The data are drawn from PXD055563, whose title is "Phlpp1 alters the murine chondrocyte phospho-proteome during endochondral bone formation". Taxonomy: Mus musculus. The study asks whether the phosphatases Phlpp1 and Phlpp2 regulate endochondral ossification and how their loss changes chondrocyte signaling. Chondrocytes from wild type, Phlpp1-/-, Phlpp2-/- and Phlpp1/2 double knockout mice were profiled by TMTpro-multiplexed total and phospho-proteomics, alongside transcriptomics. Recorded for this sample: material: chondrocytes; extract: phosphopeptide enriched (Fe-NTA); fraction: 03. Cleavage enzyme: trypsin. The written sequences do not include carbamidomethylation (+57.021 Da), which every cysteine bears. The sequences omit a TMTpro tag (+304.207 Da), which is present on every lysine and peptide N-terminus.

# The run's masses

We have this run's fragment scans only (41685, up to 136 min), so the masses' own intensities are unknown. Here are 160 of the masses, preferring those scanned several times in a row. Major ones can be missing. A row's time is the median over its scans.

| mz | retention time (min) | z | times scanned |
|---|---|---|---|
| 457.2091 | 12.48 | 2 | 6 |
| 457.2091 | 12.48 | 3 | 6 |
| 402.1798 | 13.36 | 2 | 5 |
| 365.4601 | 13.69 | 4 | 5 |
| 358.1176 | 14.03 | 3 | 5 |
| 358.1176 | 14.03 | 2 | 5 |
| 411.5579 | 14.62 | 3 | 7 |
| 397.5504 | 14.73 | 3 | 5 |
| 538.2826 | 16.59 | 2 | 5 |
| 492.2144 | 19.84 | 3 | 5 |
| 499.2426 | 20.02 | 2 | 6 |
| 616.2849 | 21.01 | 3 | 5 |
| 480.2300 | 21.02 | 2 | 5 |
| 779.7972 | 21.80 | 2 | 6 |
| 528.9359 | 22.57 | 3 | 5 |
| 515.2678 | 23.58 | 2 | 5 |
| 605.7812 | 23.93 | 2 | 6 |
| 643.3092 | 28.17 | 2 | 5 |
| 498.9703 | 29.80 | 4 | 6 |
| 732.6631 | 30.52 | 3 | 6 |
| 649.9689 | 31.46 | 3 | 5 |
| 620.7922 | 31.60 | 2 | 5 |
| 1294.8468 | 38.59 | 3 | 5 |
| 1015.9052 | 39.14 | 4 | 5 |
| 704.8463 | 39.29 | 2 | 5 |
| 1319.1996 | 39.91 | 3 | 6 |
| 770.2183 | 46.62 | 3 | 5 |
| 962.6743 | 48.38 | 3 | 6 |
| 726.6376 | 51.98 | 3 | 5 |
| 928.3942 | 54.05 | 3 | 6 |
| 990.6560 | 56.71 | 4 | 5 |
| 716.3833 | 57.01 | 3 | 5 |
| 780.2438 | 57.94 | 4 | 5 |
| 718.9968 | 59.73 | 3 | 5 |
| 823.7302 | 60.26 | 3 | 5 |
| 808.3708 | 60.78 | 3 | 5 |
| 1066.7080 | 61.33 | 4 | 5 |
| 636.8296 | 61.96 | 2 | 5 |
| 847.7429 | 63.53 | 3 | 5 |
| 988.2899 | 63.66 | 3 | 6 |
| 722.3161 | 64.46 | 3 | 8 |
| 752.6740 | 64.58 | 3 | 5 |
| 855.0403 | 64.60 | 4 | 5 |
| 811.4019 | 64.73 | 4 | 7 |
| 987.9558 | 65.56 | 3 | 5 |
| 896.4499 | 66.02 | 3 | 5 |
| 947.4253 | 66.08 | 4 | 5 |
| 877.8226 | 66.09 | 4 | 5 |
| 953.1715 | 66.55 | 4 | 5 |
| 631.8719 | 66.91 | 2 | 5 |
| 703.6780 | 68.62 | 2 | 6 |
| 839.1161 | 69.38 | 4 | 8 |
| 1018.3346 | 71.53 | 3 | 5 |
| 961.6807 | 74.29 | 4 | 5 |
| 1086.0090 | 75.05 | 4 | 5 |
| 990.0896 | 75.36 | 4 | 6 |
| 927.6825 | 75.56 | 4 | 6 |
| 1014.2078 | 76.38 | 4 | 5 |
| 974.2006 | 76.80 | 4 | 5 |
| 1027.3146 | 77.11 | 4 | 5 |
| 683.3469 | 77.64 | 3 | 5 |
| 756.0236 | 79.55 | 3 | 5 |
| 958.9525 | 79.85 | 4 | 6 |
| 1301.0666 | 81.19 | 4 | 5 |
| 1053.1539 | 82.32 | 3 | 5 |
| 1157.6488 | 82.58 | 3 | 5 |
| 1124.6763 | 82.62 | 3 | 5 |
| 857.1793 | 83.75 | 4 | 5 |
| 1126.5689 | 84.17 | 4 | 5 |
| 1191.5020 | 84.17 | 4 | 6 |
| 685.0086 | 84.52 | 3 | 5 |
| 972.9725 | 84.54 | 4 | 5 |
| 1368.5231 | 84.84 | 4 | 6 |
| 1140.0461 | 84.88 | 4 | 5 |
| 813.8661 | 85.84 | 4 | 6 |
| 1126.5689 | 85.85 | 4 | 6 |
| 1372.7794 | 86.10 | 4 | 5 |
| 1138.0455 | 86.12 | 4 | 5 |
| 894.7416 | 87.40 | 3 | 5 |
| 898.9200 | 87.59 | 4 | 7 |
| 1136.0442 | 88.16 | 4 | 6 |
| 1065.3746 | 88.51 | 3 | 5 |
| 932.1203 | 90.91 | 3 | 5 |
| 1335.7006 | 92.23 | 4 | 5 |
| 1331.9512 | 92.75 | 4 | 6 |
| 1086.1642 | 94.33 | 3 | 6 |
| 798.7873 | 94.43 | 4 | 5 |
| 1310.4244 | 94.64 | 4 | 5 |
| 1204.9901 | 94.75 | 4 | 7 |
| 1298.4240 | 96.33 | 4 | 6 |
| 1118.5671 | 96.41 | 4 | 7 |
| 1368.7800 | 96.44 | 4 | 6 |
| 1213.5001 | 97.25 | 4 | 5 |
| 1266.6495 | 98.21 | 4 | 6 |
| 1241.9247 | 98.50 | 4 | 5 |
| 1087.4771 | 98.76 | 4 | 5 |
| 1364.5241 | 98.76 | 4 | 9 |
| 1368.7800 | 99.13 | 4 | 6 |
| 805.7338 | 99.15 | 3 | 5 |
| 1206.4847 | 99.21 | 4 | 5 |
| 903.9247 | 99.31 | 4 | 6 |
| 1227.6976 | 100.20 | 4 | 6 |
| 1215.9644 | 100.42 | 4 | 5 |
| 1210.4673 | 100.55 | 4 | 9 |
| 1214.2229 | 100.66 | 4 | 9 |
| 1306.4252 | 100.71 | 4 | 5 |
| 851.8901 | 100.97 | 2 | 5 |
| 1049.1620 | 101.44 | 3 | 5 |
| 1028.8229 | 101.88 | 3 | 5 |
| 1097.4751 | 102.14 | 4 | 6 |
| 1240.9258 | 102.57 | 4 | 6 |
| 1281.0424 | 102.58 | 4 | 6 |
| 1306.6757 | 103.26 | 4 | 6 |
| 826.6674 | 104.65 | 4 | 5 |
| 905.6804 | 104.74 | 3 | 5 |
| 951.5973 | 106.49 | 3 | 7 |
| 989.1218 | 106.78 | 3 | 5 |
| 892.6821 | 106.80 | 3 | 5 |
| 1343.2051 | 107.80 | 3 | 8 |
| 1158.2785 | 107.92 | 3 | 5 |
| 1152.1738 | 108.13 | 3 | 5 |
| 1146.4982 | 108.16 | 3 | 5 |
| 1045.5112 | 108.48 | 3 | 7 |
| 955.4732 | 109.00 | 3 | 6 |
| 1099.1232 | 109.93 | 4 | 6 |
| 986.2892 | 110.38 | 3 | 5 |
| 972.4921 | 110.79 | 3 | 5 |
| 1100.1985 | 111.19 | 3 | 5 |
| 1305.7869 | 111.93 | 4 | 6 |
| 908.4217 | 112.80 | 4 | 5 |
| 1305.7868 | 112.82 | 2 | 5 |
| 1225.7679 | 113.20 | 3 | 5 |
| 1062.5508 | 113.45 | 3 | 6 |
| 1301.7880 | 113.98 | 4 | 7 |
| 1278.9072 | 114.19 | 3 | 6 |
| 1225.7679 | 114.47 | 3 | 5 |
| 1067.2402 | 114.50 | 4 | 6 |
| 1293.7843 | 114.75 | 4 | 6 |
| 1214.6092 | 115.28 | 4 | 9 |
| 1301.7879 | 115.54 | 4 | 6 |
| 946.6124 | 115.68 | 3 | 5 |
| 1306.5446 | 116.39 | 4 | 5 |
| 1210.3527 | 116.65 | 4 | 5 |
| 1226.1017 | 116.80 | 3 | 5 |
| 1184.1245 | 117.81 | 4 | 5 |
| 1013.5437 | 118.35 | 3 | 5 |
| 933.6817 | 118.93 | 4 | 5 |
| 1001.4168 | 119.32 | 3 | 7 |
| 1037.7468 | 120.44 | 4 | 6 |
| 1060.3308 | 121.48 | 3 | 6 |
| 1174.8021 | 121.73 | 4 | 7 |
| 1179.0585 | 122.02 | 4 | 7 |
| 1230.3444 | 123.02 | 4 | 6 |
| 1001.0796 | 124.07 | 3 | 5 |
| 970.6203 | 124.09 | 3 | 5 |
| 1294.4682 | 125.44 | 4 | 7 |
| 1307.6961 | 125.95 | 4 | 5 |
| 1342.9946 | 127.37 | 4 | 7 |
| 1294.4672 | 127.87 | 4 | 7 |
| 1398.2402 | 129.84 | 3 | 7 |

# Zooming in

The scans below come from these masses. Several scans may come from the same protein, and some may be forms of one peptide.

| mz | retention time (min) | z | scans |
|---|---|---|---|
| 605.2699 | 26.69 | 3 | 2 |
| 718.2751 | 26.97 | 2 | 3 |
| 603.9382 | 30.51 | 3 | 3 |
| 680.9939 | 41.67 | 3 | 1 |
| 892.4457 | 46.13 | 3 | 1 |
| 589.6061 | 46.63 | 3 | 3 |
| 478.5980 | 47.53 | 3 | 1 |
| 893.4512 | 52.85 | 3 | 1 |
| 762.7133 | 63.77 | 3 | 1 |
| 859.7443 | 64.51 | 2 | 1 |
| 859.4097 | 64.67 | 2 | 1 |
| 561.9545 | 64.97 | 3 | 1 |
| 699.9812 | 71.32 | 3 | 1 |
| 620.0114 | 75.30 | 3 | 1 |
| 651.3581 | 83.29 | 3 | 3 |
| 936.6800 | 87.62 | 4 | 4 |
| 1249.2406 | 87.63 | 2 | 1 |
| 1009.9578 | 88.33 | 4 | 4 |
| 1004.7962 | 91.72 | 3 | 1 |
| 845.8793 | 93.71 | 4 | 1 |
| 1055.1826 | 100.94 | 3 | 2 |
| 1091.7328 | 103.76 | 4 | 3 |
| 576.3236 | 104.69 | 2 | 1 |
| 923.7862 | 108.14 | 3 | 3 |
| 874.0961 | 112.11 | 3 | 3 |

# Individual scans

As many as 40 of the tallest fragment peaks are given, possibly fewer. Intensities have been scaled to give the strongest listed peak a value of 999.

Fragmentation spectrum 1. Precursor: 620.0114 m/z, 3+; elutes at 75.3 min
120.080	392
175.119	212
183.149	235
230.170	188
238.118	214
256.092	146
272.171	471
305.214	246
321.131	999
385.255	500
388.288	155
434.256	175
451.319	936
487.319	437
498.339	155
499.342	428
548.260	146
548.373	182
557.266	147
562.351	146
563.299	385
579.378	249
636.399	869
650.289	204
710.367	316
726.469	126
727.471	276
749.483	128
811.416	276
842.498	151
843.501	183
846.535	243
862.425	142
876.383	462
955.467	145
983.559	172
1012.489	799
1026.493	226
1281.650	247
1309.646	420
Proposed sequence: EEFTSGGPLGQK 99%
From: Platelet-activating factor acetylhydrolase IB subunit beta (Pafah1b1, P63005)
Peak identities:
| m/z | ion |
|---|---|
| 451.32 | y1 |
| 579.38 | y2 |
| 636.40 | y3 |
| 749.48 | y4 |
| 846.54 | y5 |
| 434.26 | b1 |
| 563.30 | b2 |
| 710.37 | b3 |
| 811.42 | b4 |
| 955.47 | b6 |
| 1012.49 | b7 |
| 562.35 | y2-NH3 |
| 120.08 | imm. F |
| 305.21 | tag ion |

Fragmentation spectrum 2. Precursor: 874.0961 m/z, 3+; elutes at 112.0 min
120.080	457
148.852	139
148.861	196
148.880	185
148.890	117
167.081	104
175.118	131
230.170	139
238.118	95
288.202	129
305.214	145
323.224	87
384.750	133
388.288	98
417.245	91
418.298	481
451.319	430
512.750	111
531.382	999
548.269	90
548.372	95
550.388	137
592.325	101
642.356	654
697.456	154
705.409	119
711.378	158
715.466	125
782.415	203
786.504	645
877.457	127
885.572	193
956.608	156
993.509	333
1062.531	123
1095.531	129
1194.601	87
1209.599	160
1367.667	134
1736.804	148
Proposed sequence: LIPSAVATGTFS[+79.9663]PNAS[+79.9663]PGAEIR 80% or LIPSAVATGT[+79.9663]FSPNAS[+79.9663]PGAEIR 10% or LIPSAVAT[+79.9663]GTFSPNAS[+79.9663]PGAEIR 10%
From: Serine/threonine-protein kinase N1 (Pkn1, P70268)
Peak identities, assuming the first:
| m/z | ion |
|---|---|
| 175.12 | y1 |
| 288.20 | y2 |
| 417.25 | y3 |
| 642.36 | y6 |
| 418.30 | b1 |
| 531.38 | b2 |
| 715.47 | b4 |
| 786.50 | b5 |
| 885.57 | b6 |
| 956.61 | b7 |
| 711.38 | y7-H3PO4 |
| 782.42 | y8-H3PO4 |
| 993.51 | y10-H3PO4 |
| 1736.80 | y17-H3PO4 |
| 697.46 | b4-H2O |
| 120.08 | imm. F |
| 305.21 | tag ion |

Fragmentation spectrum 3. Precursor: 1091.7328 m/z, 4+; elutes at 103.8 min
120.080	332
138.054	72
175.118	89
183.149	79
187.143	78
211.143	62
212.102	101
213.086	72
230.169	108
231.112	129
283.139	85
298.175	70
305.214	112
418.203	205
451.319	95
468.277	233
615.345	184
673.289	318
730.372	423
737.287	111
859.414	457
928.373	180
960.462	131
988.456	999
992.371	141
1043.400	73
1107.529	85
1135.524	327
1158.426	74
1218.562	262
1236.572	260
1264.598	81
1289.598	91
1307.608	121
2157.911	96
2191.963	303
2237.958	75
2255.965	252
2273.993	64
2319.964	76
Proposed sequence: YFDEEFTAQTITIT[+79.9663]PPEKYDDDGM[+15.9949]DGM[+15.9949]DNER 55% or YFDEEFTAQT[+79.9663]ITITPPEKYDDDGM[+15.9949]DGM[+15.9949]DNER 20% or YFDEEFTAQTIT[+79.9663]ITPPEKYDDDGM[+15.9949]DGM[+15.9949]DNER 15%
From: RAC-gamma serine/threonine-protein kinase (Akt3, Q9WUA6)
Peak identities, assuming the first:
| m/z | ion |
|---|---|
| 175.12 | y1 |
| 418.20 | y3 |
| 737.29 | y6 |
| 2319.96 | y17 |
| 468.28 | b1 |
| 615.35 | b2 |
| 730.37 | b3 |
| 859.41 | b4 |
| 988.46 | b5 |
| 1135.52 | b6 |
| 1236.57 | b7 |
| 1307.61 | b8 |
| 673.29 | y6-CH4SO |
| 992.37 | y9-CH4SO |
| 2255.97 | y17-CH4SO |
| 1218.56 | b7-H2O |
| 1289.60 | b8-H2O |
| 960.46 | a5 |
| 1107.53 | a6 |
| 120.08 | imm. F |
| 305.21 | tag ion |

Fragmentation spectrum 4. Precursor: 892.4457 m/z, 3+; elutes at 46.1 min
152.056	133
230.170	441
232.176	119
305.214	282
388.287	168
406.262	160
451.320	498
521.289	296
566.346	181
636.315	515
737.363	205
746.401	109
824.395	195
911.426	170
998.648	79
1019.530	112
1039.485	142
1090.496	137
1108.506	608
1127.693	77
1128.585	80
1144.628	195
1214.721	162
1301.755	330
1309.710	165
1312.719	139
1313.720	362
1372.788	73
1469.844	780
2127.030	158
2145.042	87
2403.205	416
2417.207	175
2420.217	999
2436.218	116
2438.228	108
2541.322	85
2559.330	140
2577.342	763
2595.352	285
Proposed sequence: TDDTSSQS[+79.9663]PASSEKDK 99%
From: Ski oncogene (Ski, Q60698)
Peak identities:
| m/z | ion |
|---|---|
| 451.32 | y1 |
| 566.35 | y2 |
| 998.65 | y3 |
| 1127.69 | y4 |
| 1214.72 | y5 |
| 1301.76 | y6 |
| 1372.79 | y7 |
| 1469.84 | y8 |
| 406.26 | b1 |
| 521.29 | b2 |
| 636.32 | b3 |
| 737.36 | b4 |
| 824.40 | b5 |
| 911.43 | b6 |
| 1039.49 | b7 |
| 1108.51 | b8-H3PO4 |
| 2127.03 | b15-H3PO4 |
| 305.21 | tag ion |

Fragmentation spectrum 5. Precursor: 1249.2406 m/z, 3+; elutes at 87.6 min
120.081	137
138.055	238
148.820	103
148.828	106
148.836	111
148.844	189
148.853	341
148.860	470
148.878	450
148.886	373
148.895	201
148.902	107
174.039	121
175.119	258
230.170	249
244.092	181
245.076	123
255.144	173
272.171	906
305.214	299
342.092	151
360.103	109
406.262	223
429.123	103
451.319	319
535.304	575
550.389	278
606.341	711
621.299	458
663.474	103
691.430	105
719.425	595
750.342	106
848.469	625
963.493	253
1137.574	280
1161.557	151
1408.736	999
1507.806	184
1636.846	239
Proposed sequence: TEALEDS[+79.9663]EDEDQDFVEVPEKEGYEPR selected as M+2 99%
From: UV-stimulated scaffold protein A (Uvssa, Q9D479)
Peak identities:
| m/z | ion |
|---|---|
| 175.12 | y1 |
| 272.17 | y2 |
| 621.30 | y5 |
| 750.34 | y6 |
| 1408.74 | y9 |
| 1507.81 | y10 |
| 1636.85 | y11 |
| 406.26 | b1 |
| 535.30 | b2 |
| 606.34 | b3 |
| 719.43 | b4 |
| 848.47 | b5 |
| 963.49 | b6 |
| 255.14 | y2-NH3 |
| 1161.56 | b8-H3PO4 |
| 691.43 | a4 |
| 244.09 | int. DQ |
| 245.08 | int. ED |
| 342.09 | int. DED-H2O |
| 360.10 | int. DED |
| 120.08 | imm. F |
| 305.21 | tag ion |

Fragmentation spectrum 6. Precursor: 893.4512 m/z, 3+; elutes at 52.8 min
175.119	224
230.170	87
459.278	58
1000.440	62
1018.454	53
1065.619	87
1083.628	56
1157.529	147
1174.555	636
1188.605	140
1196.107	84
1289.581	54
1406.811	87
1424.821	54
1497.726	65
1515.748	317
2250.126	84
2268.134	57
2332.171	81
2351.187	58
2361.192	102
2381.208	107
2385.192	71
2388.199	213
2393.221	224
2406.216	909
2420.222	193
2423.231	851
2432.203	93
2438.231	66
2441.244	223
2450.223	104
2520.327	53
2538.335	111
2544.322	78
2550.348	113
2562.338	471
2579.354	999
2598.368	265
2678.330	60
Proposed sequence: GS[+79.9663]SKDLLDNQSQEEQRR 50% or GSS[+79.9663]KDLLDNQSQEEQRR 40%
From: Eukaryotic translation initiation factor 4 gamma 3 (Eif4g3, Q80XI3)
Peak identities, assuming the first:
| m/z | ion |
|---|---|
| 175.12 | y1 |
| 459.28 | y3 |
| 1174.56 | y9 |
| 1289.58 | y10 |
| 1515.75 | y12 |
| 1157.53 | y9-NH3 |
| 1497.73 | y12-H2O |
| 1065.62 | b5-H3PO4 |
| 1406.81 | b8-H3PO4 |
| 2678.33 | precursor |

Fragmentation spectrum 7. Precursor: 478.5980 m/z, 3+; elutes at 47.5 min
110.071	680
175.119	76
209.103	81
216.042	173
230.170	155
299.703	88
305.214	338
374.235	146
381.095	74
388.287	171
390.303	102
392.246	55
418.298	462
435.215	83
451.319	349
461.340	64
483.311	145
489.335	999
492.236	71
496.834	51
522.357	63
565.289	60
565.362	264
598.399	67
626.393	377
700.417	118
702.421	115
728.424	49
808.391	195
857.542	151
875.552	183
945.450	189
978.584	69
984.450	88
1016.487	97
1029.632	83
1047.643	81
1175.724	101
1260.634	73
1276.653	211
Proposed sequence: LFHS[+79.9663]GGK 98%
From: Platelet-activating factor acetylhydrolase IB subunit beta (Pafah1b1, P63005)
Peak identities:
| m/z | ion |
|---|---|
| 451.32 | y1 |
| 1016.49 | y6 |
| 418.30 | b1 |
| 565.36 | b2 |
| 702.42 | b3 |
| 435.22 | b4^2 |
| 492.24 | b6^2 |
| 390.30 | a1 |
| 110.07 | imm. H |
| 305.21 | tag ion |

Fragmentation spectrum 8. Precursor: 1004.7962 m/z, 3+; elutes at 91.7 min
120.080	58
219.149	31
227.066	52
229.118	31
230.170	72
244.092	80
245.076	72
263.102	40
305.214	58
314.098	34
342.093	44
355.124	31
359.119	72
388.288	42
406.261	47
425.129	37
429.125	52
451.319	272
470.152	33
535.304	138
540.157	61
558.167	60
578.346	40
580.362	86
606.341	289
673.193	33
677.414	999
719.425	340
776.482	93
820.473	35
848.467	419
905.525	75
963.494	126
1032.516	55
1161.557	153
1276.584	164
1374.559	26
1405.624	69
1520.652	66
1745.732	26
Proposed sequence: TEALEDS[+79.9663]EDEDQDFVEVPEK 99%
From: UV-stimulated scaffold protein A (Uvssa, Q9D479)
Peak identities:
| m/z | ion |
|---|---|
| 451.32 | y1 |
| 580.36 | y2 |
| 677.41 | y3 |
| 776.48 | y4 |
| 905.53 | y5 |
| 406.26 | b1 |
| 535.30 | b2 |
| 606.34 | b3 |
| 719.43 | b4 |
| 848.47 | b5 |
| 963.49 | b6 |
| 1374.56 | b9 |
| 1032.52 | b7-H3PO4 |
| 1161.56 | b8-H3PO4 |
| 1276.58 | b9-H3PO4 |
| 1405.62 | b10-H3PO4 |
| 1520.65 | b11-H3PO4 |
| 578.35 | a3 |
| 820.47 | a5 |
| 227.07 | int. ED-H2O |
| 229.12 | int. VE |
| 244.09 | int. DQ |
| 245.08 | int. ED |
| 263.10 | int. DF |
| 359.12 | int. DQD |
| 120.08 | imm. F |
| 305.21 | tag ion |

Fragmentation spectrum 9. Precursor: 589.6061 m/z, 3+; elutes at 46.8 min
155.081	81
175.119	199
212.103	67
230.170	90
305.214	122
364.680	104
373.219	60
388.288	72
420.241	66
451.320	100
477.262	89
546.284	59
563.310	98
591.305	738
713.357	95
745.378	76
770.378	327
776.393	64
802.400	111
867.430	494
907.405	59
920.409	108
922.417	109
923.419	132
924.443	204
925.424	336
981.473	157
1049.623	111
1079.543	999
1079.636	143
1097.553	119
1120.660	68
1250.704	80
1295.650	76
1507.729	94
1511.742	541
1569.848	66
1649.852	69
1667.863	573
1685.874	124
Proposed sequence: DGNPGGPGSERGPS[+79.9663]V 75% or DGNPGGPGS[+79.9663]ERGPSV 25%
From: U5 small nuclear ribonucleoprotein TSSC4 (Tssc4, Q9JHE7)
Peak identities, assuming the first:
| m/z | ion |
|---|---|
| 420.24 | b1 |
| 477.26 | b2 |
| 591.31 | b3 |
| 745.38 | b5 |
| 802.40 | b6 |
| 713.36 | y7-H3PO4 |
| 770.38 | y8-H3PO4 |
| 867.43 | y9-H3PO4 |
| 981.47 | y11-H3PO4 |
| 563.31 | a3 |
| 212.10 | int. PGG |
| 305.21 | tag ion |

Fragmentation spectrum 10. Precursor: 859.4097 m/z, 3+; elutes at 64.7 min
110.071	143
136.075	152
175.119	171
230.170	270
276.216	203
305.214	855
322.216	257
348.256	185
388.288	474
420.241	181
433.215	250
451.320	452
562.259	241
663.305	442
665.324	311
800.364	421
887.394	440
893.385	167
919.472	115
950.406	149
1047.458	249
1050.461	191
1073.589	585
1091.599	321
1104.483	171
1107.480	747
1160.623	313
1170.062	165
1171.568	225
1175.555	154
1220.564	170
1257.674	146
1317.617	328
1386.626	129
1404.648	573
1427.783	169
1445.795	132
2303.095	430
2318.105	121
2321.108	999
Proposed sequence: LRS[+79.9663]VSEDSPLGYSHTEGNSR selected as M+1 90% or LRSVS[+79.9663]EDSPLGYSHTEGNSR selected as M+1 10%
From: Probable ubiquitin carboxyl-terminal hydrolase MINDY-4 (Mindy4, Q3UQI9)
Peak identities, assuming the first:
| m/z | ion |
|---|---|
| 175.12 | y1 |
| 433.22 | y4 |
| 562.26 | y5 |
| 663.31 | y6 |
| 800.36 | y7 |
| 887.39 | y8 |
| 1050.46 | y9 |
| 1107.48 | y10 |
| 1220.56 | y11 |
| 1317.62 | y12 |
| 1404.65 | y13 |
| 1171.57 | b7 |
| 1386.63 | y13-H2O |
| 322.22 | b3-H3PO4^2 |
| 1073.59 | b7-H3PO4 |
| 1160.62 | b8-H3PO4 |
| 1257.67 | b9-H3PO4 |
| 1427.78 | b11-H3PO4 |
| 110.07 | imm. H |
| 136.08 | imm. Y |
| 305.21 | tag ion |

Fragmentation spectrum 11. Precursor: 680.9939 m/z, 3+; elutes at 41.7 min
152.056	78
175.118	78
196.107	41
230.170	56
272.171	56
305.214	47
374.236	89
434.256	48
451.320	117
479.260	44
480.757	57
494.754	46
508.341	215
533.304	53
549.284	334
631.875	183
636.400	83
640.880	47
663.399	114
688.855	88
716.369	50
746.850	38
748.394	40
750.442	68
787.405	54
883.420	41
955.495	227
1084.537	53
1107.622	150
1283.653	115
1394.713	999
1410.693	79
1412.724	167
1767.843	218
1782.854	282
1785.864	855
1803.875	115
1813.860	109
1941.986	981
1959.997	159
Proposed sequence: EN[+0.9840]GPREPAAGGS[+79.9663]LSGTR 90%
From: TBC1 domain family member 10A (Tbc1d10a, P58802)
Peak identities:
| m/z | ion |
|---|---|
| 175.12 | y1 |
| 533.30 | y5 |
| 746.85 | y15^2 |
| 434.26 | b1 |
| 549.28 | b2 |
| 494.75 | b6^2 |
| 716.37 | y8-H3PO4 |
| 787.41 | y9-H3PO4 |
| 955.50 | y11-H3PO4 |
| 1084.54 | y12-H3PO4 |
| 1394.71 | y15-H3PO4 |
| 1410.69 | b12-H3PO4 |
| 305.21 | tag ion |

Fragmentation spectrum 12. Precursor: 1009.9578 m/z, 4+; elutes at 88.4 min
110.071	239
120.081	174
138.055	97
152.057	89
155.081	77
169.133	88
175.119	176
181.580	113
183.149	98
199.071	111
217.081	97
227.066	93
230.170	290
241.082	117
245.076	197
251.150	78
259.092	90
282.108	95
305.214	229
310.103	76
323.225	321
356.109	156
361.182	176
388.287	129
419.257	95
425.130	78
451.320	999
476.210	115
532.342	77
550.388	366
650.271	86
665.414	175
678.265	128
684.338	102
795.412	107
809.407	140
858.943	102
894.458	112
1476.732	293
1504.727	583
Proposed sequence: none found

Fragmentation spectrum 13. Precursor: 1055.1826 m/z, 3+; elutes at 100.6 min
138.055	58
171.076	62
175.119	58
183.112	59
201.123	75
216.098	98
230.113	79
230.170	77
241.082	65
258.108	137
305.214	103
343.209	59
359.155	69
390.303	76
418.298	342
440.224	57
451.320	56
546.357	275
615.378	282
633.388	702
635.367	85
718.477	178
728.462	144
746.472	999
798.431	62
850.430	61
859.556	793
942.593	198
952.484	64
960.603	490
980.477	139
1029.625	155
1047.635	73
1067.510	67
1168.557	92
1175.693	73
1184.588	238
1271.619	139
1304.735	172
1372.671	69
Proposed sequence: LQSLLTSQENSS[+79.9663]TTSPARN[+0.9840]SLTQEVS 60% or LQSLLTSQENSS[+79.9663]TTSPARNSLTQ[+0.9840]EVS 15% or LQSLLTSQEN[+0.9840]SS[+79.9663]TTSPARNSLTQEVS 10%
From: Complement component receptor 1-like protein (Cr1l, Q64735)
Peak identities, assuming the first:
| m/z | ion |
|---|---|
| 418.30 | b1 |
| 546.36 | b2 |
| 633.39 | b3 |
| 746.47 | b4 |
| 859.56 | b5 |
| 960.60 | b6 |
| 1047.64 | b7 |
| 1175.69 | b8 |
| 1304.74 | b9 |
| 1184.59 | y11-H2O |
| 1271.62 | y12-H2O |
| 1372.67 | y13-H2O |
| 615.38 | b3-H2O |
| 728.46 | b4-H2O |
| 942.59 | b6-H2O |
| 1029.63 | b7-H2O |
| 390.30 | a1 |
| 718.48 | a4 |
| 183.11 | int. SL-H2O |
| 201.12 | int. SL |
| 216.10 | int. QS |
| 230.11 | int. TQ |
| 258.11 | int. QE |
| 359.16 | int. TQE |
| 440.22 | int. PARN[+0.9840] |
| 305.21 | tag ion |

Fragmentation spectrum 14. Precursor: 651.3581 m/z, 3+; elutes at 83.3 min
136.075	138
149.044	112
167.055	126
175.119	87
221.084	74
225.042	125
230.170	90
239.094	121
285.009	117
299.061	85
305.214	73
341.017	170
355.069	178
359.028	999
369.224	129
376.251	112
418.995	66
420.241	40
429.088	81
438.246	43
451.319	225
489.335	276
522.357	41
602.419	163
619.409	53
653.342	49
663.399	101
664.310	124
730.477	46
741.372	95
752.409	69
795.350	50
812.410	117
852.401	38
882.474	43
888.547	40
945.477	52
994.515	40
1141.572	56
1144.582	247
Proposed sequence: SSSSVLSSLT[+79.9663]PAK 45% or SSSSVLSS[+79.9663]LTPAK 20% or SSSSVLS[+79.9663]SLTPAK 20%
From: Metastasis-associated protein MTA1 (Mta1, Q8K4B0)
Peak identities, assuming the first:
| m/z | ion |
|---|---|
| 451.32 | y1 |
| 522.36 | y2 |
| 619.41 | y3 |
| 653.34 | b4 |
| 752.41 | b5 |
| 305.21 | tag ion |

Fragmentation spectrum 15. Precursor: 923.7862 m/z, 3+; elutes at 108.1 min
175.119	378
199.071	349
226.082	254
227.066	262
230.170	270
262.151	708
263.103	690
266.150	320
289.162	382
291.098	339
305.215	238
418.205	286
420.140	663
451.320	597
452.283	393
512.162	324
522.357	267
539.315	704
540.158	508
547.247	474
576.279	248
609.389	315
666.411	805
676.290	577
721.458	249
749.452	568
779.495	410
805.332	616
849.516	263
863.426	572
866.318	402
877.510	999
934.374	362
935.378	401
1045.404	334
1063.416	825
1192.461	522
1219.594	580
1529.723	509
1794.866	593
Proposed sequence: FSPLQPPAPSGS[+79.9663]PSATPLEFDSR 70% or FSPLQPPAPS[+79.9663]GSPSATPLEFDSR 15% or other 15%
From: Eukaryotic translation initiation factor 4 gamma 3 (Eif4g3, Q80XI3)
Peak identities, assuming the first:
| m/z | ion |
|---|---|
| 175.12 | y1 |
| 262.15 | y2 |
| 863.43 | y7 |
| 1219.59 | y11 |
| 452.28 | b1 |
| 539.32 | b2 |
| 749.45 | b4 |
| 877.51 | b5 |
| 1529.72 | y15-H3PO4 |
| 1794.87 | y18-H3PO4 |
| 721.46 | a4 |
| 849.52 | a5 |
| 266.15 | int. PPA |
| 305.22 | tag ion |

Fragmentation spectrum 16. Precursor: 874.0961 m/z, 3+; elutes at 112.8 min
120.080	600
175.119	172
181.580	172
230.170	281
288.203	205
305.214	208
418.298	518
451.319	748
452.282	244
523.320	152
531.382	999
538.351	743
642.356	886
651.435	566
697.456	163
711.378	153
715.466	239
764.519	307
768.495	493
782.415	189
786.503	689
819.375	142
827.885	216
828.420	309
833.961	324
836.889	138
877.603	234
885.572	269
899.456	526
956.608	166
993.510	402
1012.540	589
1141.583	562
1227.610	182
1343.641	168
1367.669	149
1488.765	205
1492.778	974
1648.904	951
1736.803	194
Proposed sequence: LIPSAVAT[+79.9663]GTFSPNAS[+79.9663]PGAEIR 50% or LIPSAVATGT[+79.9663]FSPNAS[+79.9663]PGAEIR 30% or LIPSAVATGTFS[+79.9663]PNAS[+79.9663]PGAEIR 15%
From: Serine/threonine-protein kinase N1 (Pkn1, P70268)
Peak identities, assuming the first:
| m/z | ion |
|---|---|
| 175.12 | y1 |
| 288.20 | y2 |
| 642.36 | y6 |
| 418.30 | b1 |
| 531.38 | b2 |
| 715.47 | b4 |
| 786.50 | b5 |
| 885.57 | b6 |
| 956.61 | b7 |
| 711.38 | y7-H3PO4 |
| 782.42 | y8-H3PO4 |
| 993.51 | y10-H3PO4 |
| 1227.61 | y12-H3PO4 |
| 819.38 | y16-H3PO4^2 |
| 1736.80 | y17-H3PO4 |
| 697.46 | b4-H2O |
| 768.50 | b5-H2O |
| 120.08 | imm. F |
| 305.21 | tag ion |

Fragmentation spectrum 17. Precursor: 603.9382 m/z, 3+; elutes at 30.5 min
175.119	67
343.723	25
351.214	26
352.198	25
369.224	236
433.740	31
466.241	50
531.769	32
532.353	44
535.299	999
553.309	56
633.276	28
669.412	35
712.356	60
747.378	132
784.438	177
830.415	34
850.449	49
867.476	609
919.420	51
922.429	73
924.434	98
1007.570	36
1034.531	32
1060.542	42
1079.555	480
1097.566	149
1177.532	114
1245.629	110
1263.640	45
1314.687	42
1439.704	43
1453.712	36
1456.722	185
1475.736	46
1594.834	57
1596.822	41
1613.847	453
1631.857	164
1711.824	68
Proposed sequence: ARHDT[+79.9663]PDPS[+79.9663]PPR 99%
From: BUD13 homolog (Bud13, Q8R149)
Peak identities:
| m/z | ion |
|---|---|
| 175.12 | y1 |
| 369.22 | y3 |
| 633.28 | y5 |
| 532.35 | b2 |
| 669.41 | b3 |
| 784.44 | b4 |
| 1177.53 | b7 |
| 351.21 | y3-H2O |
| 352.20 | y3-NH3 |
| 535.30 | y5-H3PO4 |
| 747.38 | y7-H3PO4 |
| 867.48 | b5-H3PO4 |
| 1079.56 | b7-H3PO4 |

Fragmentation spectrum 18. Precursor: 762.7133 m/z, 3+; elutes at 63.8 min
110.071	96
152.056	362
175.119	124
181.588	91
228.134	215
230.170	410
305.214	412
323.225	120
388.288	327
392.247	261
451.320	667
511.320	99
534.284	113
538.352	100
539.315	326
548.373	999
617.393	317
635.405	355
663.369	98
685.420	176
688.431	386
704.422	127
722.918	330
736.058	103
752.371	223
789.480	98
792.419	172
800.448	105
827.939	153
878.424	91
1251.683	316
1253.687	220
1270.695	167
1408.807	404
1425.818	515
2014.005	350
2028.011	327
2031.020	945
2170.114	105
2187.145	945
Proposed sequence: NDVS[+79.9663]RENSTVDFSK 45% or NDVSRENS[+79.9663]TVDFSK 25% or NDVSRENST[+79.9663]VDFSK 15%
From: Sodium-driven chloride bicarbonate exchanger (Slc4a10, Q5DTL9)
Peak identities, assuming the first:
| m/z | ion |
|---|---|
| 451.32 | y1 |
| 538.35 | y2 |
| 685.42 | y3 |
| 800.45 | y4 |
| 534.28 | b2 |
| 827.94 | y12-H3PO4^2 |
| 752.37 | b11-H3PO4^2 |
| 305.21 | tag ion |

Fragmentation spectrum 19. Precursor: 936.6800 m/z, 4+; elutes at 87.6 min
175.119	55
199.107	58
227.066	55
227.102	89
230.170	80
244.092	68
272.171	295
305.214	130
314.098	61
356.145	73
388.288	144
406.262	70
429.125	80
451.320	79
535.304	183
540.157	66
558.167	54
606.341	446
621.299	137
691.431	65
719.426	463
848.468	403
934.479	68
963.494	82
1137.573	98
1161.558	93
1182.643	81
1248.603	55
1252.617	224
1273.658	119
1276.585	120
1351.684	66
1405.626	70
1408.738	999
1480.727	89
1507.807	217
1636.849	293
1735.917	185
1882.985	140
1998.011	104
Compared with scan 8, this peptide measures about 731.32 Da heavier. Recurring here: scan 8's b1, b2, b3, b4, b5 and b6. Moved by the same mass: that scan's y1 to 1182.64 (y7 here), y3 to 1408.74 (y9 here), y4 to 1507.81 (y10 here), y5 to 1636.85 (y11 here).
Proposed sequence: TEALEDS[+79.9663]EDEDQDFVEVPEKEGYEPR 99%
From: UV-stimulated scaffold protein A (Uvssa, Q9D479)
Peak identities:
| m/z | ion |
|---|---|
| 175.12 | y1 |
| 272.17 | y2 |
| 621.30 | y5 |
| 1182.64 | y7 |
| 1408.74 | y9 |
| 1507.81 | y10 |
| 1636.85 | y11 |
| 1735.92 | y12 |
| 1882.99 | y13 |
| 1998.01 | y14 |
| 406.26 | b1 |
| 535.30 | b2 |
| 606.34 | b3 |
| 719.43 | b4 |
| 848.47 | b5 |
| 963.49 | b6 |
| 1161.56 | b8-H3PO4 |
| 1276.59 | b9-H3PO4 |
| 1405.63 | b10-H3PO4 |
| 691.43 | a4 |
| 199.11 | int. PE-CO |
| 227.10 | int. PE |
| 244.09 | int. DQ |
| 305.21 | tag ion |

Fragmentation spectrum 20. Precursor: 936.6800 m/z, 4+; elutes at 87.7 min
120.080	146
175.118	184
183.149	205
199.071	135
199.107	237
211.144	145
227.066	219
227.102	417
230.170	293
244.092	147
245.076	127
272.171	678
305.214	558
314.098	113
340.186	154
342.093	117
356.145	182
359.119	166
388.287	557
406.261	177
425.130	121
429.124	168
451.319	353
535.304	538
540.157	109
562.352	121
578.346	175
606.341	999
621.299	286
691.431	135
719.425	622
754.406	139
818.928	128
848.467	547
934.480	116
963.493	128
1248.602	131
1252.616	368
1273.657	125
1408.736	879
The same precursor as scan 19 and at about the same time. Recurring here: that scan's b3, b4, b5, b6, y1, y2, y5 and y9.
Proposed sequence: TEALEDS[+79.9663]EDEDQDFVEVPEKEGYEPR 90%
From: UV-stimulated scaffold protein A (Uvssa, Q9D479)
Peak identities:
| m/z | ion |
|---|---|
| 175.12 | y1 |
| 272.17 | y2 |
| 621.30 | y5 |
| 1408.74 | y9 |
| 754.41 | y10^2 |
| 818.93 | y11^2 |
| 406.26 | b1 |
| 535.30 | b2 |
| 606.34 | b3 |
| 719.43 | b4 |
| 848.47 | b5 |
| 963.49 | b6 |
| 578.35 | a3 |
| 691.43 | a4 |
| 199.11 | int. PE-CO |
| 227.07 | int. ED-H2O |
| 227.10 | int. PE |
| 244.09 | int. DQ |
| 245.08 | int. ED |
| 359.12 | int. DQD |
| 562.35 | int. EK |
| 120.08 | imm. F |
| 305.21 | tag ion |

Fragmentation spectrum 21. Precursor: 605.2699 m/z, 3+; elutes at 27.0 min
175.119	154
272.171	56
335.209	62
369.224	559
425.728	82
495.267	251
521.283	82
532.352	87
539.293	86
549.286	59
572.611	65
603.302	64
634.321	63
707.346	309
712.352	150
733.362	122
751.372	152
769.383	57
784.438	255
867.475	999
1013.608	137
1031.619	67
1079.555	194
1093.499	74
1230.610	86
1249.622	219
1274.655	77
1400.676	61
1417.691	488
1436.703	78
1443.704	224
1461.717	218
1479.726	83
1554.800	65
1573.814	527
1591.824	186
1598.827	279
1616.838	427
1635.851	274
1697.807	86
Proposed sequence: ARHDT[+79.9663]PDTS[+79.9663]PPR 95%
From: BUD13 homolog (Bud13, Q8R149)
Peak identities:
| m/z | ion |
|---|---|
| 175.12 | y1 |
| 272.17 | y2 |
| 369.22 | y3 |
| 532.35 | b2 |
| 335.21 | b3^2 |
| 784.44 | b4 |
| 539.29 | y5-H3PO4 |
| 751.37 | y7-H3PO4 |
| 867.48 | b5-H3PO4 |
| 1079.56 | b7-H3PO4 |
| 572.61 | precursor-H3PO4^3 |

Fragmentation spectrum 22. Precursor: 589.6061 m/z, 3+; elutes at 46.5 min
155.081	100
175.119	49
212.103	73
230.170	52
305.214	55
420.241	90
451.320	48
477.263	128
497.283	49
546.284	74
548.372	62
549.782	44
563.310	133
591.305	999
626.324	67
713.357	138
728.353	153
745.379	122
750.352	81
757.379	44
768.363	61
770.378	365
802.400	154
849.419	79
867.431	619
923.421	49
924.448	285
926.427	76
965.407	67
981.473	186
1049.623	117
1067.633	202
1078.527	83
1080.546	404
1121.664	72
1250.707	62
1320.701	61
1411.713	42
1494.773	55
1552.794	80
Proposed sequence: DGNPGGPGSERGPS[+79.9663]V 95%
From: U5 small nuclear ribonucleoprotein TSSC4 (Tssc4, Q9JHE7)
Peak identities:
| m/z | ion |
|---|---|
| 965.41 | y9 |
| 420.24 | b1 |
| 477.26 | b2 |
| 591.31 | b3 |
| 745.38 | b5 |
| 802.40 | b6 |
| 497.28 | y5-H3PO4 |
| 626.32 | y6-H3PO4 |
| 713.36 | y7-H3PO4 |
| 770.38 | y8-H3PO4 |
| 867.43 | y9-H3PO4 |
| 924.45 | y10-H3PO4 |
| 981.47 | y11-H3PO4 |
| 1078.53 | y12-H3PO4 |
| 728.35 | b5-NH3 |
| 563.31 | a3 |
| 155.08 | int. PG |
| 212.10 | int. NP |
| 305.21 | tag ion |

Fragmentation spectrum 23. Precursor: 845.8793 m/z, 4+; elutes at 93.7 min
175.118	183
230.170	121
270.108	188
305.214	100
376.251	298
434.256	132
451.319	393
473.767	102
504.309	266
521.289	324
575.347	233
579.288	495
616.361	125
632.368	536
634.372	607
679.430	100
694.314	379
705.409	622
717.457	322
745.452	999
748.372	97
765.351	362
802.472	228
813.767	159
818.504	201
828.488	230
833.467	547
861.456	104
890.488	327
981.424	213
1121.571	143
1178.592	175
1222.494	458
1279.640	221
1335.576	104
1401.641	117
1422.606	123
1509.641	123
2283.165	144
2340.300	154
Proposed sequence: ESLAQGPDAAT[+79.9663]ADELSSLGSDSEAN[+0.9840]GFAER 90%
From: TBC1 domain family member 10A (Tbc1d10a, P58802)
Peak identities:
| m/z | ion |
|---|---|
| 175.12 | y1 |
| 579.29 | y5 |
| 694.31 | y6 |
| 765.35 | y7 |
| 981.42 | y9 |
| 434.26 | b1 |
| 521.29 | b2 |
| 634.37 | b3 |
| 705.41 | b4 |
| 833.47 | b5 |
| 890.49 | b6 |
| 1222.49 | y12-H2O |
| 1335.58 | y13-H2O |
| 1422.61 | y14-H2O |
| 1509.64 | y15-H2O |
| 616.36 | b3-H2O |
| 270.11 | int. GPD |
| 305.21 | tag ion |

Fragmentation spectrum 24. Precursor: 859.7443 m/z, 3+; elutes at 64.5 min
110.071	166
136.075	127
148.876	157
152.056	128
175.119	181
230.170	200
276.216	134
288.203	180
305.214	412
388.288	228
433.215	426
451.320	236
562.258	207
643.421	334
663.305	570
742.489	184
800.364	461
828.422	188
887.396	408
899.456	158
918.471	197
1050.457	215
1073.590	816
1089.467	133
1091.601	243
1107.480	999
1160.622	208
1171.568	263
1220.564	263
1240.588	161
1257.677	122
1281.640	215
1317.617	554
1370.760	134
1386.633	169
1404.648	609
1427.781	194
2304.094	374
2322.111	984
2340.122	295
Proposed sequence: LRS[+79.9663]VSEDSPLGYSHTEGNSR selected as M+2 85% or LRSVS[+79.9663]EDSPLGYSHTEGNSR selected as M+2 10%
From: Probable ubiquitin carboxyl-terminal hydrolase MINDY-4 (Mindy4, Q3UQI9)
Peak identities, assuming the first:
| m/z | ion |
|---|---|
| 175.12 | y1 |
| 433.22 | y4 |
| 562.26 | y5 |
| 663.31 | y6 |
| 800.36 | y7 |
| 887.40 | y8 |
| 1050.46 | y9 |
| 1107.48 | y10 |
| 1220.56 | y11 |
| 1317.62 | y12 |
| 1404.65 | y13 |
| 1171.57 | b7 |
| 1089.47 | y10-H2O |
| 1386.63 | y13-H2O |
| 643.42 | b3-H3PO4 |
| 742.49 | b4-H3PO4 |
| 1073.59 | b7-H3PO4 |
| 1160.62 | b8-H3PO4 |
| 1240.59 | b8-H2O |
| 1257.68 | b9-H3PO4 |
| 1370.76 | b10-H3PO4 |
| 1427.78 | b11-H3PO4 |
| 110.07 | imm. H |
| 136.08 | imm. Y |
| 305.21 | tag ion |

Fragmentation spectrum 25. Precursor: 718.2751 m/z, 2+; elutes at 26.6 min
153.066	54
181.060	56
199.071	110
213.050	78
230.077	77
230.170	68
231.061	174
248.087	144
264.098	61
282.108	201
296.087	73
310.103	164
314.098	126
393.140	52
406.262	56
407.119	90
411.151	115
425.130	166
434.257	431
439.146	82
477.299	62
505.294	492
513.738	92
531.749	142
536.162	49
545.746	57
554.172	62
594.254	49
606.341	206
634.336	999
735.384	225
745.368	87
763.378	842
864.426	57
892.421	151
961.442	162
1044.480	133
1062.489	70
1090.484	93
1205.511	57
Proposed sequence: EAEEES[+79.9663]EDN 99%
From: Eukaryotic translation initiation factor 4 gamma 3 (Eif4g3, Q80XI3)
Peak identities:
| m/z | ion |
|---|---|
| 248.09 | y2 |
| 434.26 | b1 |
| 505.29 | b2 |
| 634.34 | b3 |
| 763.38 | b4 |
| 892.42 | b5 |
| 230.08 | y2-H2O |
| 231.06 | y2-NH3 |
| 745.37 | b4-H2O |
| 961.44 | b6-H3PO4 |
| 1090.48 | b7-H3PO4 |
| 1205.51 | b8-H3PO4 |
| 406.26 | a1 |
| 477.30 | a2 |
| 606.34 | a3 |
| 735.38 | a4 |
| 864.43 | a5 |

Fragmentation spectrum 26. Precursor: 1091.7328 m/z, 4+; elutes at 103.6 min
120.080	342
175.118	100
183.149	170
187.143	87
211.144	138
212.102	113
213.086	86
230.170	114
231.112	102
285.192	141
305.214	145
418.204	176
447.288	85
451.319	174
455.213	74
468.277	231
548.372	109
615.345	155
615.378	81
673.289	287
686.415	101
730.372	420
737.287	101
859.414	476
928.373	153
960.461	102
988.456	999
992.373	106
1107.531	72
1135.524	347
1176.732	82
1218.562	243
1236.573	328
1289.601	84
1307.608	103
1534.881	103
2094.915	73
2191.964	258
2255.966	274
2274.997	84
Proposed sequence: YFDEEFTAQTITIT[+79.9663]PPEKYDDDGM[+15.9949]DGM[+15.9949]DNER 50% or YFDEEFTAQT[+79.9663]ITITPPEKYDDDGM[+15.9949]DGM[+15.9949]DNER 15% or YFDEEFTAQTITITPPEKY[+79.9663]DDDGM[+15.9949]DGM[+15.9949]DNER 15% or YFDEEFTAQTIT[+79.9663]ITPPEKYDDDGM[+15.9949]DGM[+15.9949]DNER 10%
From: RAC-gamma serine/threonine-protein kinase (Akt3, Q9WUA6)
Peak identities, assuming the first:
| m/z | ion |
|---|---|
| 175.12 | y1 |
| 418.20 | y3 |
| 737.29 | y6 |
| 468.28 | b1 |
| 615.35 | b2 |
| 730.37 | b3 |
| 859.41 | b4 |
| 988.46 | b5 |
| 1135.52 | b6 |
| 1236.57 | b7 |
| 1307.61 | b8 |
| 673.29 | y6-CH4SO |
| 992.37 | y9-CH4SO |
| 2255.97 | y17-CH4SO |
| 1218.56 | b7-H2O |
| 1289.60 | b8-H2O |
| 960.46 | a5 |
| 1107.53 | a6 |
| 120.08 | imm. F |
| 305.21 | tag ion |

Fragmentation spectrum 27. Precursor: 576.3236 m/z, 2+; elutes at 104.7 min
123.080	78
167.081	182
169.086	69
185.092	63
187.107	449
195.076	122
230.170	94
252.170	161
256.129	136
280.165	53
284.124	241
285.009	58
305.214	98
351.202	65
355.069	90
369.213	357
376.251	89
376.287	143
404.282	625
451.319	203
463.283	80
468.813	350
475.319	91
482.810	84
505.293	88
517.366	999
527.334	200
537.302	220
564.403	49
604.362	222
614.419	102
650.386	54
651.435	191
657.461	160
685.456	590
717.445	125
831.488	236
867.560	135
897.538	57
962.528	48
Proposed sequence: VLPALS[+79.9663]PA 99%
From: Fumarylacetoacetase (Fah, P35505)
Peak identities:
| m/z | ion |
|---|---|
| 187.11 | y2 |
| 404.28 | b1 |
| 517.37 | b2 |
| 614.42 | b3 |
| 685.46 | b4 |
| 256.13 | y3-H3PO4 |
| 369.21 | y4-H3PO4 |
| 537.30 | y6-H3PO4 |
| 650.39 | y7-H3PO4 |
| 867.56 | b6-H3PO4 |
| 376.29 | a1 |
| 657.46 | a4 |
| 527.33 | precursor-H3PO4^2 |
| 305.21 | tag ion |

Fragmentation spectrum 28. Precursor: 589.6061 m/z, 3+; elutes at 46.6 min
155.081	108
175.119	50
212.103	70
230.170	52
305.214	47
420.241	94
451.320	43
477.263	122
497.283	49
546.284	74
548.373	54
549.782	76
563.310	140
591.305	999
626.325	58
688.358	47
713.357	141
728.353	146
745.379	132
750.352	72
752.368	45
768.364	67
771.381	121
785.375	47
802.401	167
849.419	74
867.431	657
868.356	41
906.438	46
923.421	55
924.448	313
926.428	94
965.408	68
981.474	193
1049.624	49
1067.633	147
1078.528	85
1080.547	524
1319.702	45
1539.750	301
Same precursor as scan 22 and at about the same time. Shared peaks include scan 22's b1, b2, b3, b5, b6 and y9.
Proposed sequence: DGNPGGPGSERGPS[+79.9663]V 95%
From: U5 small nuclear ribonucleoprotein TSSC4 (Tssc4, Q9JHE7)
Peak identities:
| m/z | ion |
|---|---|
| 868.36 | y8 |
| 965.41 | y9 |
| 420.24 | b1 |
| 477.26 | b2 |
| 591.31 | b3 |
| 688.36 | b4 |
| 745.38 | b5 |
| 802.40 | b6 |
| 497.28 | y5-H3PO4 |
| 626.33 | y6-H3PO4 |
| 713.36 | y7-H3PO4 |
| 867.43 | y9-H3PO4 |
| 924.45 | y10-H3PO4 |
| 981.47 | y11-H3PO4 |
| 1078.53 | y12-H3PO4 |
| 728.35 | b5-NH3 |
| 785.38 | b6-NH3 |
| 563.31 | a3 |
| 155.08 | int. PG |
| 212.10 | int. NP |
| 305.21 | tag ion |

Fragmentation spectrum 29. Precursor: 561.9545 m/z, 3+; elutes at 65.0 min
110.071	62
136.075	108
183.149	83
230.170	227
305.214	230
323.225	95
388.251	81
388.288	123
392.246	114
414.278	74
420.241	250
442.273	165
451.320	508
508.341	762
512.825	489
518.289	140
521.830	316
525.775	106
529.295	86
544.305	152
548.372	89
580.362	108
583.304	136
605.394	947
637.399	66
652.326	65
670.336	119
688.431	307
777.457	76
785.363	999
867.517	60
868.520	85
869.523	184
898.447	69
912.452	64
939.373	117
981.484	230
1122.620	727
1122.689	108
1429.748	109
Proposed sequence: DYSDIT[+79.9663]PGK 99%
From: General transcription factor IIE subunit 2 (Gtf2e2, Q9D902)
Peak identities:
| m/z | ion |
|---|---|
| 451.32 | y1 |
| 508.34 | y2 |
| 605.39 | y3 |
| 420.24 | b1 |
| 583.30 | b2 |
| 670.34 | b3 |
| 785.36 | b4 |
| 898.45 | b5 |
| 688.43 | y4-H3PO4 |
| 652.33 | b3-H2O |
| 981.48 | b6-H3PO4 |
| 392.25 | a1 |
| 529.30 | precursor-H3PO4^3 |
| 136.08 | imm. Y |
| 305.21 | tag ion |

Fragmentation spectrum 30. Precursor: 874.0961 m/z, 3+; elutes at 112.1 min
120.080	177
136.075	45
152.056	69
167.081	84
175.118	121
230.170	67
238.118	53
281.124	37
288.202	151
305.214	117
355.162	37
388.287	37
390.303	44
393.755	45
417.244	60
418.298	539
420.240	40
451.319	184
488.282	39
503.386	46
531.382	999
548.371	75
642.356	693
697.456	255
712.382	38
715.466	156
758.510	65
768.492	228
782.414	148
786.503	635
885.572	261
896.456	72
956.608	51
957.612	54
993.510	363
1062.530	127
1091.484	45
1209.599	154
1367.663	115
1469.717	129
Proposed sequence: LIPSAVATGTFS[+79.9663]PNAS[+79.9663]PGAEIR 80% or LIPSAVATGT[+79.9663]FSPNAS[+79.9663]PGAEIR 10% or LIPSAVAT[+79.9663]GTFSPNAS[+79.9663]PGAEIR 10%
From: Serine/threonine-protein kinase N1 (Pkn1, P70268)
Peak identities, assuming the first:
| m/z | ion |
|---|---|
| 175.12 | y1 |
| 288.20 | y2 |
| 417.24 | y3 |
| 488.28 | y4 |
| 642.36 | y6 |
| 1091.48 | y10 |
| 418.30 | b1 |
| 531.38 | b2 |
| 715.47 | b4 |
| 786.50 | b5 |
| 885.57 | b6 |
| 956.61 | b7 |
| 782.41 | y8-H3PO4 |
| 896.46 | y9-H3PO4 |
| 993.51 | y10-H3PO4 |
| 697.46 | b4-H2O |
| 768.49 | b5-H2O |
| 390.30 | a1 |
| 503.39 | a2 |
| 758.51 | a5 |
| 355.16 | int. PGAE |
| 120.08 | imm. F |
| 305.21 | tag ion |
| 957.61 | b7 isotope |

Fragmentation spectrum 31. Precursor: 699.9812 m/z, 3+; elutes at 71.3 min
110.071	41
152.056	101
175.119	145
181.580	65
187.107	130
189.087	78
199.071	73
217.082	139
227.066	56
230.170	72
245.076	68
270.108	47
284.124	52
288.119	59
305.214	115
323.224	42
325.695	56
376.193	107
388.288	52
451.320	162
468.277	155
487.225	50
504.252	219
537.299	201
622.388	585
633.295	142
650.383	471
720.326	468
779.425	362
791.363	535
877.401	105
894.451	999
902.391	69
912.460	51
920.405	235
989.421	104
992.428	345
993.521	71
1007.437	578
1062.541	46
Proposed sequence: YS[+79.9663]LEDVSEASEQSNR 99%
From: U5 small nuclear ribonucleoprotein TSSC4 (Tssc4, Q9JHE7)
Peak identities:
| m/z | ion |
|---|---|
| 175.12 | y1 |
| 376.19 | y3 |
| 504.25 | y4 |
| 633.30 | y5 |
| 720.33 | y6 |
| 791.36 | y7 |
| 920.41 | y8 |
| 1007.44 | y9 |
| 468.28 | b1 |
| 877.40 | b4 |
| 992.43 | b5 |
| 487.23 | y4-NH3 |
| 902.39 | y8-H2O |
| 989.42 | y9-H2O |
| 537.30 | b2-H3PO4 |
| 650.38 | b3-H3PO4 |
| 779.43 | b4-H3PO4 |
| 894.45 | b5-H3PO4 |
| 993.52 | b6-H3PO4 |
| 187.11 | int. VS |
| 189.09 | int. SE-CO |
| 199.07 | int. SE-H2O |
| 217.08 | int. SE |
| 227.07 | int. ED-H2O |
| 245.08 | int. ED |
| 270.11 | int. SEA-H2O |
| 288.12 | int. SEA |
| 305.21 | tag ion |

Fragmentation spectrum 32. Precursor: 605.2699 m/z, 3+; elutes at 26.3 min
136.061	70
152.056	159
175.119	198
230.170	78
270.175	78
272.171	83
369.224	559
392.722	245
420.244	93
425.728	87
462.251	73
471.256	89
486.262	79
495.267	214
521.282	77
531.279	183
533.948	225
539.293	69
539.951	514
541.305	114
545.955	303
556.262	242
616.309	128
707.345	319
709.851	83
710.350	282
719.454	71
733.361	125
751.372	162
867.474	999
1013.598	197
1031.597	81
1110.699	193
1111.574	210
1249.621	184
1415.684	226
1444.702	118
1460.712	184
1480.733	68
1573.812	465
Same precursor as scan 21. Recurring here: scan 21's y1, y2 and y3.
Proposed sequence: ARHDT[+79.9663]PDTS[+79.9663]PPR 90% or ARHDT[+79.9663]PDT[+79.9663]SPPR 5%
From: BUD13 homolog (Bud13, Q8R149)
Peak identities, assuming the first:
| m/z | ion |
|---|---|
| 175.12 | y1 |
| 272.17 | y2 |
| 369.22 | y3 |
| 392.72 | b4^2 |
| 539.29 | y5-H3PO4 |
| 751.37 | y7-H3PO4 |
| 867.47 | b5-H3PO4 |

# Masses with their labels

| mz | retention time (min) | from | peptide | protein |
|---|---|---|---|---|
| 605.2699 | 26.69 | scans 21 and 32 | ARHDT[+79.9663]PDTS[+79.9663]PPR | Bud13 |
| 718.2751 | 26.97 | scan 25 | EAEEES[+79.9663]EDN | Eif4g3 |
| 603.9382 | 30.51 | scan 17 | ARHDT[+79.9663]PDPS[+79.9663]PPR | Bud13 |
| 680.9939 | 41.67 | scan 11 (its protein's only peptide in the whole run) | EN[+0.9840]GPREPAAGGS[+79.9663]LSGTR | Tbc1d10a (rests on one peptide) |
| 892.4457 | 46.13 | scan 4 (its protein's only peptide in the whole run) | TDDTSSQS[+79.9663]PASSEKDK | Ski (rests on one peptide) |
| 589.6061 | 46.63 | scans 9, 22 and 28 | DGNPGGPGSERGPS[+79.9663]V | Tssc4 |
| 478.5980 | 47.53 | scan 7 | LFHS[+79.9663]GGK | Pafah1b1 |
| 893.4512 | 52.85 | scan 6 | GS[+79.9663]SKDLLDNQSQEEQRR (site uncertain) | Eif4g3 |
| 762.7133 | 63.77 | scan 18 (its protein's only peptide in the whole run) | NDVS[+79.9663]RENSTVDFSK (site uncertain) | Slc4a10 (rests on one peptide) |
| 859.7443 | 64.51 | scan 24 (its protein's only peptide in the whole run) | LRS[+79.9663]VSEDSPLGYSHTEGNSR selected as M+2 (site uncertain) | Mindy4 (rests on one peptide) |
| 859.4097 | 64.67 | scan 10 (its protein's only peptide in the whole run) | LRS[+79.9663]VSEDSPLGYSHTEGNSR selected as M+1 (site uncertain) | Mindy4 (rests on one peptide) |
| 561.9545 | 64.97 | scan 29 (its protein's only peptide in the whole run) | DYSDIT[+79.9663]PGK | Gtf2e2 (rests on one peptide) |
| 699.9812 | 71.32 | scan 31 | YS[+79.9663]LEDVSEASEQSNR | Tssc4 |
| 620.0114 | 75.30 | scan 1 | EEFTSGGPLGQK | Pafah1b1 |
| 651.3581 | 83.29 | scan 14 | SSSSVLSSLT[+79.9663]PAK (site uncertain) | Mta1 |
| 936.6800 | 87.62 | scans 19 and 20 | TEALEDS[+79.9663]EDEDQDFVEVPEKEGYEPR | Uvssa |
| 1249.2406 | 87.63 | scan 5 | TEALEDS[+79.9663]EDEDQDFVEVPEKEGYEPR selected as M+2 | Uvssa |
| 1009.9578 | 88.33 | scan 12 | unlabelled | - |
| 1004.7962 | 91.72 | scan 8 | TEALEDS[+79.9663]EDEDQDFVEVPEK | Uvssa |
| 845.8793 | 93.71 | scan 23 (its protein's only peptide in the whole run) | ESLAQGPDAAT[+79.9663]ADELSSLGSDSEAN[+0.9840]GFAER | Tbc1d10a (rests on one peptide) |
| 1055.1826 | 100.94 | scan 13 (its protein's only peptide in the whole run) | LQSLLTSQENSS[+79.9663]TTSPARN[+0.9840]SLTQEVS (uncertain) | Cr1l (rests on one peptide) |
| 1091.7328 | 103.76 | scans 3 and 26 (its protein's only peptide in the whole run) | YFDEEFTAQTITIT[+79.9663]PPEKYDDDGM[+15.9949]DGM[+15.9949]DNER (site uncertain) | Akt3 (rests on one peptide) |
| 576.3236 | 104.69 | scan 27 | VLPALS[+79.9663]PA | Fah |
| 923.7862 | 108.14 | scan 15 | FSPLQPPAPSGS[+79.9663]PSATPLEFDSR (site uncertain) | Eif4g3 |
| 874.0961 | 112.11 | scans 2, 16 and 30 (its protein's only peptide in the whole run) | LIPSAVATGTFS[+79.9663]PNAS[+79.9663]PGAEIR (site uncertain) | Pkn1 (rests on one peptide) |

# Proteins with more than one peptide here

- Scans 1 and 7: 2 peptides of Platelet-activating factor acetylhydrolase IB subunit beta (Pafah1b1, P63005). These scans cover residues 77-88 and 345-351 of its 410 residues.
- Scans 5, 8, 19 and 20: 2 peptides of UV-stimulated scaffold protein A (Uvssa, Q9D479). These scans cover residues 397-422 of its 717 residues.
- Scans 6, 15 and 25: 3 peptides of Eukaryotic translation initiation factor 4 gamma 3 (Eif4g3, Q80XI3). These scans cover residues 1096-1118, 1149-1165 and 1571-1579 of its 1579 residues.
- Scans 9, 22, 28 and 31: 2 peptides of U5 small nuclear ribonucleoprotein TSSC4 (Tssc4, Q9JHE7). These scans cover residues 162-176 and 303-317 of its 317 residues.
- Scans 11 and 23: 2 peptides of TBC1 domain family member 10A (Tbc1d10a, P58802). These scans cover residues 7-53 of its 500 residues.
- Scans 17, 21 and 32: 2 peptides of BUD13 homolog (Bud13, Q8R149). These scans cover residues 140-151 and 153-164 of its 637 residues.